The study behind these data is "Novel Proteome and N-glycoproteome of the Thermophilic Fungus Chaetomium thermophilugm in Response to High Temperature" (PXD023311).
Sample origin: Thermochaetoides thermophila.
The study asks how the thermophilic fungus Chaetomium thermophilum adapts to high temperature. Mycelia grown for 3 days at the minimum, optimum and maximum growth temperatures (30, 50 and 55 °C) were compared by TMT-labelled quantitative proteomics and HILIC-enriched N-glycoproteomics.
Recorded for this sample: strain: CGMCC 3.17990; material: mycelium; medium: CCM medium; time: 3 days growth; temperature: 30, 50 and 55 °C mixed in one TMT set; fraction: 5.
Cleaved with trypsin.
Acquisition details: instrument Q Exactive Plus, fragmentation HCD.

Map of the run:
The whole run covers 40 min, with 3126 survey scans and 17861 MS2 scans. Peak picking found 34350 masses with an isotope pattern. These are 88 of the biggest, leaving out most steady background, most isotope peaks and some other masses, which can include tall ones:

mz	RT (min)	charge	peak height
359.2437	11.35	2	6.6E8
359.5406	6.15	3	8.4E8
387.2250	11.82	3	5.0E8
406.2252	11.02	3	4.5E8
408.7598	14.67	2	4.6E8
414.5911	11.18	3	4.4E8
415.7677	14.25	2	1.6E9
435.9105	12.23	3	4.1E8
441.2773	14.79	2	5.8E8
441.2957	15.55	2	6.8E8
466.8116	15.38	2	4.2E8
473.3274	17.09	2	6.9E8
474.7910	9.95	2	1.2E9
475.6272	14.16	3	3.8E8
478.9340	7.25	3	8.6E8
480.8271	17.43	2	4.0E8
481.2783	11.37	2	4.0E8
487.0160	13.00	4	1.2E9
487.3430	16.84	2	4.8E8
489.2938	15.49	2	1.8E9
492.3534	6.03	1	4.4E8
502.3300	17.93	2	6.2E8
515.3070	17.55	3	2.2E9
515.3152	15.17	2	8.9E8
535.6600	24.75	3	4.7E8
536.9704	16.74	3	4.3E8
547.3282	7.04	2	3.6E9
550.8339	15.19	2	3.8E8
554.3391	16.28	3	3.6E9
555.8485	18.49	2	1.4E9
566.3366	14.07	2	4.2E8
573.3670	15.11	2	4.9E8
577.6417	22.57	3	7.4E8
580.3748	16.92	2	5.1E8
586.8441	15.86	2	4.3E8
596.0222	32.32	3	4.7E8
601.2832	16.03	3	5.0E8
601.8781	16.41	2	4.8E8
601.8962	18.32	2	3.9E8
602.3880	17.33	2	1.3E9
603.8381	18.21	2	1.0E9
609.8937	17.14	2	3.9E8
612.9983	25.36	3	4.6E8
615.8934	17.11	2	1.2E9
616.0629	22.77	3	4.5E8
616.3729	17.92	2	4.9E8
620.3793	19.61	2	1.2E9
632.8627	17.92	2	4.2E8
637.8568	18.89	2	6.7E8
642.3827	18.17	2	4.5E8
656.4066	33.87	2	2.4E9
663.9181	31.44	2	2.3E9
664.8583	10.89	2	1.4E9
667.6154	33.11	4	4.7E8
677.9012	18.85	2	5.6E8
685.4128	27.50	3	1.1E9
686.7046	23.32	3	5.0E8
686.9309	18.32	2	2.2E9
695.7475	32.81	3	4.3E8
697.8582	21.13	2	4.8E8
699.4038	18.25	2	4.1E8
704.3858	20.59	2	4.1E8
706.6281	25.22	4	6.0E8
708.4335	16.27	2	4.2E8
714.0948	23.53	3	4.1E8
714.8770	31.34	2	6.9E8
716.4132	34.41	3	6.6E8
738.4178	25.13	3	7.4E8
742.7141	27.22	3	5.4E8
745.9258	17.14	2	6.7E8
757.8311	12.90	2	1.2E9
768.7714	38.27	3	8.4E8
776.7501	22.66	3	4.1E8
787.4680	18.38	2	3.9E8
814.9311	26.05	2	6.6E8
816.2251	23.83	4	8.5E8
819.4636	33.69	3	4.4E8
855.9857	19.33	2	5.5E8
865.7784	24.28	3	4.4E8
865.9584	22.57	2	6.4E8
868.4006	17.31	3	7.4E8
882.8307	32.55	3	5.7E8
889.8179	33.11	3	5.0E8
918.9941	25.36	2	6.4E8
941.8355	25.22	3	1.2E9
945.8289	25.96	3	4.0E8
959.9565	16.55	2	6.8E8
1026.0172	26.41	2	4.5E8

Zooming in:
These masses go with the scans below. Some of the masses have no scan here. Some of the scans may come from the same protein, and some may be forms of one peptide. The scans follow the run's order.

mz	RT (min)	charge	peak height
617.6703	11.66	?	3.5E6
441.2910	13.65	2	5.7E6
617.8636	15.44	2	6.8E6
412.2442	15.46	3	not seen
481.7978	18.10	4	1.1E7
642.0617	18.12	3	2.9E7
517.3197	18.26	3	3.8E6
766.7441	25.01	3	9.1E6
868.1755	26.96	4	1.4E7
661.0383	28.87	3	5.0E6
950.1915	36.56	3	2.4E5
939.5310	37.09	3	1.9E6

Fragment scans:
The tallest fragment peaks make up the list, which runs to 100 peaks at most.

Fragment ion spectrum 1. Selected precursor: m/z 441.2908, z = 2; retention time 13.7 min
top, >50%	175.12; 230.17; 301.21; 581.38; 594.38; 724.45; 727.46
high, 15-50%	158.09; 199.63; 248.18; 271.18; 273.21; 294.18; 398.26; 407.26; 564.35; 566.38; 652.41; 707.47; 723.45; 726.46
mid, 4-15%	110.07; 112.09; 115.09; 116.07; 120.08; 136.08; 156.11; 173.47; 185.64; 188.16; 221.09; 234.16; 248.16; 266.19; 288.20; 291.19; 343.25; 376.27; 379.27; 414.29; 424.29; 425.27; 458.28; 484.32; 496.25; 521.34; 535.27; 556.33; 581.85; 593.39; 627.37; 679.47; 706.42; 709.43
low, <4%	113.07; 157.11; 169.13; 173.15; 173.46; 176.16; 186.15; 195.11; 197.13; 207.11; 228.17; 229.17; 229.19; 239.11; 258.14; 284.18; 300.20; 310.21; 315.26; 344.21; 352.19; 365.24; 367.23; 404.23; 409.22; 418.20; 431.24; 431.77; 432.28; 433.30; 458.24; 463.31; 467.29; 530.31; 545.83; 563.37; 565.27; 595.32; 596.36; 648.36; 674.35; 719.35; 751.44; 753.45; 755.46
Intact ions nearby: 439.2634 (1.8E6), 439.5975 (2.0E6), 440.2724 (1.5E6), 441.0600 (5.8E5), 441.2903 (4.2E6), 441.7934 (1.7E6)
What each peak is: no assignments
Sequences that fit: no confident match

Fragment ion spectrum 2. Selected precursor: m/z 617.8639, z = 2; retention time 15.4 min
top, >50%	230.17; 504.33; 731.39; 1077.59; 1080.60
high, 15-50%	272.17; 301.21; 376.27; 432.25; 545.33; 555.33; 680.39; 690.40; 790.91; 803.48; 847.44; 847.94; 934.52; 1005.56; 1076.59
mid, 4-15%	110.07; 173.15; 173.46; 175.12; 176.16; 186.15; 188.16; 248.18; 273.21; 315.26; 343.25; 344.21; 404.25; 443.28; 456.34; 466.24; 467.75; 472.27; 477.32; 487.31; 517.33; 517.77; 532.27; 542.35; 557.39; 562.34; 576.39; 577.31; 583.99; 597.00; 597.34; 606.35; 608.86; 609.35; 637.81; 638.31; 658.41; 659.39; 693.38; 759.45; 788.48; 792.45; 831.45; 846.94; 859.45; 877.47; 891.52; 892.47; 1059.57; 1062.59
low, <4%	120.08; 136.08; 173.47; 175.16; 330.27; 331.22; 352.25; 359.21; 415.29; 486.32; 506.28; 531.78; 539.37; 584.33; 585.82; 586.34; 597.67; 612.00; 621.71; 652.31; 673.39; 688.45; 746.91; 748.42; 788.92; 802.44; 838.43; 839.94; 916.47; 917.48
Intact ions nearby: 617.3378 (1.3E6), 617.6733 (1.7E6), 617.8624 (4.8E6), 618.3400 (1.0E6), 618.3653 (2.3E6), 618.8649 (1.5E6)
What each peak is: y1 +K(tmt) at 376.27; y2 +Q at 504.33; y4 +AD at 690.40; y5 +L at 803.48; y6 +M at 934.52; b1 +(tmt)-A at 301.21; b2 +M at 432.25; b3 +L at 545.33; b5 +AD at 731.39; b6 +Q at 859.45; y2-H2O at 486.32; y2-NH3 at 487.31; a1 at 273.21; a2 at 404.25; a3 at 517.33; parent-H2O²⁺ at 608.86; parent-NH3²⁺ at 609.35; tag ion at 230.17
Sequences that fit: {"(tmt)-AMLADQK(tmt)": "less likely"}
Source protein: Mediator of RNA polymerase II transcription subunit 16 (MED16, G0SEV7, Chaetomium thermophilum), if the peptide is right

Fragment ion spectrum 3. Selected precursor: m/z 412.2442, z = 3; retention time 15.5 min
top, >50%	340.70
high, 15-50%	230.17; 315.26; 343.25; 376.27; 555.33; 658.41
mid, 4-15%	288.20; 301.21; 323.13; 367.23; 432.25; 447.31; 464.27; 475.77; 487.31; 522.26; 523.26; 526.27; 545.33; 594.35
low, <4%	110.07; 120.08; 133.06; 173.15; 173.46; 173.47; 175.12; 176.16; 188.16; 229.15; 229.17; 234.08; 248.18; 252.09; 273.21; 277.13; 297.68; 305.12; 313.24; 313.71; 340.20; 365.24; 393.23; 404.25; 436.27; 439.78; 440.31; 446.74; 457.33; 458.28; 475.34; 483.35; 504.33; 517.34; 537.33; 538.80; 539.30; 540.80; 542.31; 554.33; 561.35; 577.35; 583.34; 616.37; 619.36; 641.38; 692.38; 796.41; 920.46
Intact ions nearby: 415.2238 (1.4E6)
What each peak is: y1 +K(tmt) at 376.27; y2 +Q at 504.33; y3 +D at 619.36; b1 +(tmt)-A at 301.21; b2 +M at 432.25; b3 +L at 545.33; b4 +A at 616.37; y2-NH3 at 487.31; a1 at 273.21; a2 at 404.25; a3 at 517.34; tag ion at 230.17
Sequences that fit: {"(tmt)-AMLADQK(tmt)": "highly likely"}
Source protein: Mediator of RNA polymerase II transcription subunit 16 (MED16, G0SEV7, Chaetomium thermophilum)

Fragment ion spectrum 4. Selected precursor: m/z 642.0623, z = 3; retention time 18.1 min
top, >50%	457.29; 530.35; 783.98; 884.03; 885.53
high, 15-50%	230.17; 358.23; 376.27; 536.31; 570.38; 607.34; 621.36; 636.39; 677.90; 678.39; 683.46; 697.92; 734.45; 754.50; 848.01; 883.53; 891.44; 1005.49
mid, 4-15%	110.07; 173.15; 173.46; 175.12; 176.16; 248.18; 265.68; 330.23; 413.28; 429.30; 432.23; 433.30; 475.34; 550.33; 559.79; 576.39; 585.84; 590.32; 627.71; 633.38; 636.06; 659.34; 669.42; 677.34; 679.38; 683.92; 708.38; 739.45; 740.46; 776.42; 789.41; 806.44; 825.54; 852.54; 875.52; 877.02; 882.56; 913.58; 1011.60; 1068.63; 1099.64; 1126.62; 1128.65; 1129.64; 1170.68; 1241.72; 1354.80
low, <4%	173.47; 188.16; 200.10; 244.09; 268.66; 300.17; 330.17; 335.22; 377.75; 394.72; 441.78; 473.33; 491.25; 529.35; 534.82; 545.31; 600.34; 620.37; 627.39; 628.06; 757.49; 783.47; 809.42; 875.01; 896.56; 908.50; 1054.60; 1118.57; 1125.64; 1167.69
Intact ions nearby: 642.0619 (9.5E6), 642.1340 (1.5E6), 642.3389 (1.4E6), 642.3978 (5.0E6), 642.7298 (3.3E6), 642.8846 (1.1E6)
What each peak is: y1 +K(tmt) at 376.27; y2 +G at 433.30; y3 +P at 530.35; y3²⁺ at 265.68; y5 +AR at 757.49; y7 +GV at 913.58; y9 +GE at 1099.64; y9²⁺ at 550.33; y10 +A at 1170.68; y10²⁺ at 585.84; y11 +A at 1241.72; y11²⁺ at 621.36; y12 +L at 1354.80; y12²⁺ at 677.90; y13²⁺ +I at 734.45; y14²⁺ +V at 783.98; b1 +(tmt)-Q at 358.23; b2 +V at 457.29; b3 +I at 570.38; b4 +L at 683.46; b5 +A at 754.50; b6 +A at 825.54; b7 +G at 882.56; b8 +E at 1011.60; b9 +G at 1068.63; b10 +V at 1167.69; b12²⁺ +AR at 697.92; y4-NH3 at 669.42; y4-NH3²⁺ at 335.22; y5-NH3 at 740.46; y7-NH3 at 896.56; a1 at 330.23; a2 at 429.30; parent-H2O³⁺ at 636.06; parent-NH3³⁺ at 636.39; internal-AAG at 200.10; internal-GEG at 244.09; tag ion at 230.17
Sequences that fit: {"(tmt)-QVILAAGEGVARPGK(tmt)": "almost certain"}
Source protein: Ornithine carbamoyltransferase, mitochondrial (CTHT_0008700, G0S045, Chaetomium thermophilum)
Apparently also in the isolation window: (tmt)-SDLYTVK(tmt), charge 2, m/z 642.38; its peaks: b2 at 432.23; y2 at 475.34; b3 at 545.31; y3 at 576.39; b4 at 708.38; y4 at 739.45; b5 at 809.42; y5 at 852.54; b6 at 908.50

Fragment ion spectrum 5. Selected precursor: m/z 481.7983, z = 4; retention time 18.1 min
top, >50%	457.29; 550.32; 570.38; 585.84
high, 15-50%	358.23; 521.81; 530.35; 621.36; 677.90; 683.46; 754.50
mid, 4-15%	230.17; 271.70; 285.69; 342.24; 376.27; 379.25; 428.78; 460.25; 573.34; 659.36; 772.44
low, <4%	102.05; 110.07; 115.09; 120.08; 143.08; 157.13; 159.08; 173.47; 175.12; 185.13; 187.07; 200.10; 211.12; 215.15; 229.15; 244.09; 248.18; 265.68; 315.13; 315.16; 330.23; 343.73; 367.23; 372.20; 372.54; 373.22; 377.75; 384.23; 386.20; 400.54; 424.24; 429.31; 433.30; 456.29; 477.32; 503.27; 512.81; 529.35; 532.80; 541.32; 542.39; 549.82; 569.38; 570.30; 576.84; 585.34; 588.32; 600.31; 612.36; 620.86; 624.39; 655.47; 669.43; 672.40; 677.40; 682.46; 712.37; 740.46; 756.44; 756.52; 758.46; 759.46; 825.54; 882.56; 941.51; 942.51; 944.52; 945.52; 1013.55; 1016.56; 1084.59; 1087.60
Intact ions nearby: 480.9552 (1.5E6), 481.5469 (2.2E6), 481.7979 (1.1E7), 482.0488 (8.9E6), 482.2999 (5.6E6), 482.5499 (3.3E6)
The same neutral mass as scan 4, in a different charge state and at about the same time. Shared peaks include scan 4's y1, y2, y3, y3²⁺, y9²⁺, y10²⁺, y11²⁺ and y12²⁺.
What each peak is: y1 +K(tmt) at 376.27; y2 +G at 433.30; y3 +P at 530.35; y3²⁺ at 265.68; y4²⁺ +R at 343.73; y5²⁺ +A at 379.25; y6²⁺ +V at 428.78; y8²⁺ +EG at 521.81; y9²⁺ +G at 550.32; y10²⁺ +A at 585.84; y11²⁺ +A at 621.36; y12²⁺ +L at 677.90; b1 +(tmt)-Q at 358.23; b2 +V at 457.29; b3 +I at 570.38; b4 +L at 683.46; b5 +A at 754.50; b6 +A at 825.54; b7 +G at 882.56; y4-NH3 at 669.43; y5-NH3 at 740.46; y8-H2O²⁺ at 512.81; y9-H2O²⁺ at 541.32; y10-H2O²⁺ at 576.84; y11-H2O²⁺ at 612.36; a1 at 330.23; a2 at 429.31; a3 at 542.39; a4 at 655.47; internal-AA-CO at 115.09; internal-AA at 143.08; internal-LA-CO at 157.13; internal-GE-CO at 159.08; internal-LA at 185.13; internal-GE at 187.07; internal-AAG at 200.10; internal-GEG at 244.09; internal-AGEG at 315.13; internal-GVAR at 384.23; Imm-E at 102.05; tag ion at 230.17
Sequences that fit: {"(tmt)-QVILAAGEGVARPGK(tmt)": "almost certain"}
Source protein: Ornithine carbamoyltransferase, mitochondrial (CTHT_0008700, G0S045, Chaetomium thermophilum)

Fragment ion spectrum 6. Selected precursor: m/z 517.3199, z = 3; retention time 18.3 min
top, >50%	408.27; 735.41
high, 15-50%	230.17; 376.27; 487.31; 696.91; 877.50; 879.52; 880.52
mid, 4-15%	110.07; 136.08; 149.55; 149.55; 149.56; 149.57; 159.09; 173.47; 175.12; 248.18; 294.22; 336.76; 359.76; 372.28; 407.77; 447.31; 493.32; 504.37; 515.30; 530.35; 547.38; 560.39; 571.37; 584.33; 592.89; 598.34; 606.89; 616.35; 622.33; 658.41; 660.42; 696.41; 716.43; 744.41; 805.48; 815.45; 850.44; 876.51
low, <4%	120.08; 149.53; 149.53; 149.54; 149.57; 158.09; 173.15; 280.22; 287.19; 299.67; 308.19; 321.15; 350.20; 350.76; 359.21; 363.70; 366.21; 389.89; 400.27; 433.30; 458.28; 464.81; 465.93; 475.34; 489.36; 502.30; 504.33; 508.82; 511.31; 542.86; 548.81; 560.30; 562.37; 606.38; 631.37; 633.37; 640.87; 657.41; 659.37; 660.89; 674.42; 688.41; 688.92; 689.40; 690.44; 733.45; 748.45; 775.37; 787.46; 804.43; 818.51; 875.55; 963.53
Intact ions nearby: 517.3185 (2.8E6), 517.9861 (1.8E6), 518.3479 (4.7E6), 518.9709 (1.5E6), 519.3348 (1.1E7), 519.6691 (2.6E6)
What each peak is: y1 +R at 175.12; y6 at 622.33; y7 +L at 735.41; y8 +N(deam) at 850.44; y9 +I at 963.53; b1²⁺ +(tmt)-K(tmt) at 294.22; b2²⁺ +I at 350.76; b3²⁺ +N(deam) at 408.27; b4²⁺ +L at 464.81; b5²⁺ +G at 493.32; b6²⁺ +V at 542.86; b7²⁺ +G at 571.37; b8²⁺ +A at 606.89; b9²⁺ +Y at 688.41; y1-NH3 at 158.09; y2-NH3 at 321.15; parent-H2O³⁺ at 511.31; Imm-Y at 136.08; tag ion at 230.17; b9²⁺ isotope at 688.92
Sequences that fit: {"(tmt)-K(tmt)IN(deam)LGVGAYR": "almost certain"}
Source protein: Aspartate aminotransferase (CTHT_0000600, G0RYU4, Chaetomium thermophilum)

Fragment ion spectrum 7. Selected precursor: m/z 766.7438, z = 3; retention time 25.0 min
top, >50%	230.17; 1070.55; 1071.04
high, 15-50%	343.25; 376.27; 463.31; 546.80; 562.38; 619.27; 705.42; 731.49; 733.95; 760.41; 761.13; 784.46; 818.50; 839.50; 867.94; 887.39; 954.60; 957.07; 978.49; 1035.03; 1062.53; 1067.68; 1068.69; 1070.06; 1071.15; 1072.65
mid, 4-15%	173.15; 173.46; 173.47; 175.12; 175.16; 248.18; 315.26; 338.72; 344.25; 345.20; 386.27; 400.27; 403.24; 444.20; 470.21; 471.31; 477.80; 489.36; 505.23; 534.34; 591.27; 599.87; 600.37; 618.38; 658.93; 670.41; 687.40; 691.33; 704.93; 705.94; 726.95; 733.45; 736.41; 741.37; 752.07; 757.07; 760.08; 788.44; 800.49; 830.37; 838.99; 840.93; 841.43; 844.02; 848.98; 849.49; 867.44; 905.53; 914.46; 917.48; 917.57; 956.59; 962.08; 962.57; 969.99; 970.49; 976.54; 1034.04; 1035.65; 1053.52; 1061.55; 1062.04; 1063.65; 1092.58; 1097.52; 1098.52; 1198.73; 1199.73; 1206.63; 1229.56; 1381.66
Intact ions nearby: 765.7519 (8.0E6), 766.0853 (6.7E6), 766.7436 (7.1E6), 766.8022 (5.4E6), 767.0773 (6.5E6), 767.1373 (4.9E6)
What each peak is: y1 +R at 175.12; y4²⁺ +E(cam)SK(tmt) at 403.24; y7 +SAE at 1092.58; y7²⁺ at 546.80; y9 +C(cam)E at 1381.66; y9²⁺ at 691.33; y12²⁺ +SIV at 840.93; y13²⁺ +F at 914.46; y15²⁺ +GA at 978.49; b1 +(tmt)-I at 343.25; b2 +G at 400.27; b3 +A at 471.31; b4 +F at 618.38; b5 +S at 705.42; b6 +I at 818.50; b7 +V at 917.57; b9 +C(cam)E at 1206.63; y4-NH3 at 788.44; y5-NH3 at 917.48; b4-H2O at 600.37; b5-H2O at 687.40; b6-H2O at 800.49; a1 at 315.26; tag ion at 230.17; y12²⁺ isotope at 841.43
Sequences that fit: {"(tmt)-IGAFSIVC(cam)ESAEE(cam)SK(tmt)R": "more likely than not"}
Source protein: Aspartate aminotransferase (CTHT_0000600, G0RYU4, Chaetomium thermophilum), if the peptide is right

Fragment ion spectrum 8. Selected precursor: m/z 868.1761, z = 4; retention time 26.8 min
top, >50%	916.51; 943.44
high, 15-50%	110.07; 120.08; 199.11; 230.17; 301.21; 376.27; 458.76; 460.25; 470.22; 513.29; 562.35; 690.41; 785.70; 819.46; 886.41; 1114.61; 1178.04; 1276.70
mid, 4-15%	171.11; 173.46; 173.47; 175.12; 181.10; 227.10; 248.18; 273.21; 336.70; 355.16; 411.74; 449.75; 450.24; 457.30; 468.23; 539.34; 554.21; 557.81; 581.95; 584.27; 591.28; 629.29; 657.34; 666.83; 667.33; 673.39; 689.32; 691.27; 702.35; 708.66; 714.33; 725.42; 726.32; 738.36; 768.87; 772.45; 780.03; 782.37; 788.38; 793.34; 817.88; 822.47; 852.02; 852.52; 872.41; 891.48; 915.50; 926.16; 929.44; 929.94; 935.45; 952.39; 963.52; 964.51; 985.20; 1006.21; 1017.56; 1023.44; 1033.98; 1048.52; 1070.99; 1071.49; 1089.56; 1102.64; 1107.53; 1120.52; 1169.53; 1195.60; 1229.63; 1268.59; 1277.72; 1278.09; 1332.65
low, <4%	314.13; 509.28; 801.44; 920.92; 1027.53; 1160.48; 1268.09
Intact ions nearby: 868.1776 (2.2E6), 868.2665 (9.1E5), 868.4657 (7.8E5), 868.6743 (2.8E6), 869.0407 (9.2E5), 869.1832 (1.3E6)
What each peak is: y1 +K(tmt) at 376.27; y2 +W at 562.35; y3 +Q at 690.41; y4 +E at 819.46; y5 +P at 916.51; y5²⁺ at 458.76; y6 +T at 1017.56; y6²⁺ at 509.28; y7 +P at 1114.61; y7²⁺ at 557.81; y8 +D at 1229.63; b1 +(tmt)-A at 301.21; b3 +PN(deam) at 513.29; b5 +GS at 657.34; b6 +M at 788.38; b7 +F at 935.45; b8 +L at 1048.52; b9 +F at 1195.60; b10 +H at 1332.65; b10²⁺ at 666.83; b11²⁺ +A at 702.35; b12²⁺ +C(cam) at 782.37; b13²⁺ +A at 817.88; b14²⁺ +H at 886.41; b14³⁺ at 591.28; b15²⁺ +N at 943.44; b15³⁺ at 629.29; b18²⁺ +PTG at 1070.99; b18³⁺ at 714.33; b19²⁺ +V at 1120.52; b20²⁺ +D at 1178.04; b20³⁺ at 785.70; y3-NH3 at 673.39; y4-H2O at 801.44; y5-H2O²⁺ at 449.75; y5-NH3²⁺ at 450.24; b17-NH3²⁺ at 1033.98; b20-NH3²⁺ at 1169.53; b22-H2O²⁺ at 1268.09; b22-NH3²⁺ at 1268.59; a1 at 273.21; internal-PT-CO at 171.11; internal-PT-H2O at 181.10; internal-PT at 199.11; internal-PE at 227.10; internal-DPT at 314.13; internal-PEQ at 355.16; internal-PTGVD at 470.22; Imm-H at 110.07; Imm-F at 120.08; tag ion at 230.17; b10²⁺ isotope at 667.33; b18²⁺ isotope at 1071.49
Sequences that fit: {"(tmt)-APN(deam)GSMFLFHAC(cam)AHNPTGVDPTPEQWK(tmt) via the M+1 peak": "highly likely"}
Source protein: Aspartate aminotransferase (CTHT_0000600, G0RYU4, Chaetomium thermophilum)

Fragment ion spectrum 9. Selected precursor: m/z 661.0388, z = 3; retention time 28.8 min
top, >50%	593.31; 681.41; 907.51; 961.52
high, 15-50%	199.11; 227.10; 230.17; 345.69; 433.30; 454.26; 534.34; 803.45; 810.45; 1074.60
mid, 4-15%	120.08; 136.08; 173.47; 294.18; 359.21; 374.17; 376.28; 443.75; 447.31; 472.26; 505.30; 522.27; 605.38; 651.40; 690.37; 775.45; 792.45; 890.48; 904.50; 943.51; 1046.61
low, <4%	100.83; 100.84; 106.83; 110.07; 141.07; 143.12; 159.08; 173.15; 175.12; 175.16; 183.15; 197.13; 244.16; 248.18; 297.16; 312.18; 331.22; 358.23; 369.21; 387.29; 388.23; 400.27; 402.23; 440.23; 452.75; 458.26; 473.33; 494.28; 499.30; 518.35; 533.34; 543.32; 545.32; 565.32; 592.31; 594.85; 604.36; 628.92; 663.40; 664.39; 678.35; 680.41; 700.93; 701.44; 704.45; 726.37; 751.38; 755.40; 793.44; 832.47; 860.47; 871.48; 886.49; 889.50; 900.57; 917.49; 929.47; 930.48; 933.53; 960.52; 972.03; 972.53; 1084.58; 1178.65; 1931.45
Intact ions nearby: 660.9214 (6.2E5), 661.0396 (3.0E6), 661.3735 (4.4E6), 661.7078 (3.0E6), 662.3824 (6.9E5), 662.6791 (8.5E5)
What each peak is: no assignments
Sequences that fit: unassigned

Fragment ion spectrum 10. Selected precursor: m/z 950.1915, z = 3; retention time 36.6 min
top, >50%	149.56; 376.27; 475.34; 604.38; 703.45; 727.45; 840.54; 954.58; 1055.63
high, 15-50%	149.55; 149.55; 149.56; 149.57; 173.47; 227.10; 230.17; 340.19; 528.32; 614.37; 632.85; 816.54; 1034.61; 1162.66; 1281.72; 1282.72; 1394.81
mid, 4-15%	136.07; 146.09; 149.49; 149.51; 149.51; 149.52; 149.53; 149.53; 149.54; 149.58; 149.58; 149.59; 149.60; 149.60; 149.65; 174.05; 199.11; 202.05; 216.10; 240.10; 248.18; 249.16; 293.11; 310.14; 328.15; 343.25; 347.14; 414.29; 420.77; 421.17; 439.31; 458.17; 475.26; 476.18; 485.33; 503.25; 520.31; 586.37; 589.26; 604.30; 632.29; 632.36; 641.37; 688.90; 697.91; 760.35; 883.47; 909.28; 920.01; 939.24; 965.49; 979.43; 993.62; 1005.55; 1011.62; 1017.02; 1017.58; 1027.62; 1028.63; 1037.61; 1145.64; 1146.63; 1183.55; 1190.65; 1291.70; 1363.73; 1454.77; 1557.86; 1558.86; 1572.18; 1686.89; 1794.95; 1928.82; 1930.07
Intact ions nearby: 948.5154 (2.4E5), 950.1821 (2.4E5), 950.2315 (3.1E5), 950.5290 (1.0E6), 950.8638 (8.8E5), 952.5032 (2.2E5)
What each peak is: y1 +K(tmt) at 376.27; y2 +V at 475.34; y3 +E at 604.38; y4 +V at 703.45; y5 +L at 816.54; y6 +W(diox) at 1034.61; y7 +Q at 1162.66; y8 +E at 1291.70; y9 +Y at 1454.77; b1 +(tmt)-I at 343.25; b2 +A at 414.29; b3 +A at 485.33; b4 +E at 614.37; b5 +I at 727.45; b6 +L at 840.54; b7 +N at 954.58; b8 +T at 1055.63; b10 +PE at 1281.72; b11 +L at 1394.81; b12 +Y at 1557.86; y3-H2O at 586.37; y6-NH3 at 1017.58; y7-NH3 at 1145.64; b8-H2O at 1037.61; internal-TP at 199.11; internal-NT at 216.10; internal-PE at 227.10; internal-YE at 293.11; internal-TPE-H2O at 310.14; internal-TPE at 328.15; internal-PEL at 340.19; internal-QW(diox) at 347.14; internal-YEQ at 421.17; internal-EQW(diox)-H2O at 458.17; internal-EQW(diox) at 476.18; internal-PELY at 503.25; internal-EQW(diox)L at 589.26; internal-PELYE at 632.29; internal-PELYEQ at 760.35; Imm-Y at 136.07; tag ion at 230.17; y7-NH3 isotope at 1146.63; b10 isotope at 1282.72; b12 isotope at 1558.86
Sequences that fit: {"(tmt)-IAAEILNTPELYEQW(diox)LVEVK(tmt)": "highly likely"}
Source protein: Aspartate aminotransferase (CTHT_0000600, G0RYU4, Chaetomium thermophilum)

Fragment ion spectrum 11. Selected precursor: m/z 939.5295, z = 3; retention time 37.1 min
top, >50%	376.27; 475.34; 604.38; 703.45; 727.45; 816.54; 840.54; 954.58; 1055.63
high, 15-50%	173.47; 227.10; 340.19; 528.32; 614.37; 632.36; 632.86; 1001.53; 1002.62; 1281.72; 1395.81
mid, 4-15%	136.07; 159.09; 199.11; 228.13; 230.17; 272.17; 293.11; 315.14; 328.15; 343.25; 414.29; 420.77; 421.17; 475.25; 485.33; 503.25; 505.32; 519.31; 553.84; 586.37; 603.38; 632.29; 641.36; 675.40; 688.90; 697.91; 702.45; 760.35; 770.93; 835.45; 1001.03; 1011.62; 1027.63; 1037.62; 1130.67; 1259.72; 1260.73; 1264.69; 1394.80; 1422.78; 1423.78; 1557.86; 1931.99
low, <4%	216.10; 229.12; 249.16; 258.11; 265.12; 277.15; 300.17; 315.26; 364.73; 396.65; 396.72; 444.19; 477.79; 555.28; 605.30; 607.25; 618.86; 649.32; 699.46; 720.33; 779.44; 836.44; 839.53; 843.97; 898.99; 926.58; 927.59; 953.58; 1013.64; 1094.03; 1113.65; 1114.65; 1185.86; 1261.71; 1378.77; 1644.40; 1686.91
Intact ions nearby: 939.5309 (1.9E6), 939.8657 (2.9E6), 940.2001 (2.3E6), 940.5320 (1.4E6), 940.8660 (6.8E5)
Compared with scan 10, this peptide measures about 31.99 Da lighter. Shared peaks include scan 10's b10, b11, b12, y1, y2, y3, y4 and y5. Shifted by that mass: scan 10's y6 to 1002.62, y7 to 1130.67, y8 to 1259.72, y9 to 1422.78.
What each peak is: y1 +K(tmt) at 376.27; y2 +V at 475.34; y3 +E at 604.38; y4 +V at 703.45; y5 +L at 816.54; y6 +W at 1002.62; y7 +Q at 1130.67; y8 +E at 1259.72; y9 +Y at 1422.78; b1 +(tmt)-I at 343.25; b2 +A at 414.29; b3 +A at 485.33; b4 +E at 614.37; b5 +I at 727.45; b6 +L at 840.54; b7 +N at 954.58; b8 +T at 1055.63; b10 +PE at 1281.72; b11 +L at 1394.80; b12 +Y at 1557.86; b13 +E at 1686.91; y3-H2O at 586.37; y7-NH3 at 1113.65; b8-H2O at 1037.62; b10-NH3 at 1264.69; a1 at 315.26; a5 at 699.46; a7 at 926.58; a8 at 1027.63; internal-TP at 199.11; internal-NT at 216.10; internal-PE at 227.10; internal-LN at 228.13; internal-VE at 229.12; internal-LY-CO at 249.16; internal-EQ at 258.11; internal-YE-CO at 265.12; internal-WL-CO at 272.17; internal-LY at 277.15; internal-YE at 293.11; internal-WL at 300.17; internal-QW at 315.14; internal-TPE at 328.15; internal-PEL at 340.19; internal-YEQ at 421.17; internal-EQW at 444.19; internal-PELY at 503.25; internal-YEQW at 607.25; internal-PELYE at 632.29; internal-PELYEQ at 760.35; Imm-Y at 136.07; Imm-W at 159.09; tag ion at 230.17; a7 isotope at 927.59; y7-NH3 isotope at 1114.65; y8 isotope at 1260.73; b11 isotope at 1395.81; y9 isotope at 1423.78
Sequences that fit: {"(tmt)-IAAEILNTPELYEQWLVEVK(tmt)": "almost certain"}
Source protein: Aspartate aminotransferase (CTHT_0000600, G0RYU4, Chaetomium thermophilum)

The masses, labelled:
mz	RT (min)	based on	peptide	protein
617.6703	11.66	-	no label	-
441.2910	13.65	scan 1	no label	-
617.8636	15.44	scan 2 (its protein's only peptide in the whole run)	(tmt)-AMLADQK(tmt) (only a guess)	MED16, if the peptide is right (rests on one peptide)
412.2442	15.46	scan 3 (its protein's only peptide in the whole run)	(tmt)-AMLADQK(tmt)	MED16 (rests on one peptide)
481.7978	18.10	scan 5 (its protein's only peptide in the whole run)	(tmt)-QVILAAGEGVARPGK(tmt)	Ornithine carbamoyltransferase, mitochondrial (G0S045) (rests on one peptide)
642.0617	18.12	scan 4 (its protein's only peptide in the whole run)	(tmt)-QVILAAGEGVARPGK(tmt)	Ornithine carbamoyltransferase, mitochondrial (G0S045) (rests on one peptide)
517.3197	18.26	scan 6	(tmt)-K(tmt)IN(deam)LGVGAYR	Aspartate aminotransferase (G0RYU4)
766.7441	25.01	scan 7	(tmt)-IGAFSIVC(cam)ESAEE(cam)SK(tmt)R (uncertain)	Aspartate aminotransferase (G0RYU4), if the peptide is right
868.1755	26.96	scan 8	(tmt)-APN(deam)GSMFLFHAC(cam)AHNPTGVDPTPEQWK(tmt) via the M+1 peak	Aspartate aminotransferase (G0RYU4)
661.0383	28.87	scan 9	no label	-
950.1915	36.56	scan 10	(tmt)-IAAEILNTPELYEQW(diox)LVEVK(tmt)	Aspartate aminotransferase (G0RYU4)
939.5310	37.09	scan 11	(tmt)-IAAEILNTPELYEQWLVEVK(tmt)	Aspartate aminotransferase (G0RYU4)

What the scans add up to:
- Scans 6, 8, 10 and 11: 3 peptides of Aspartate aminotransferase (CTHT_0000600, G0RYU4, Chaetomium thermophilum). These scans cover residues 52-61, 192-218 and 317-336 of its 421 residues. Scan 7 may belong here too.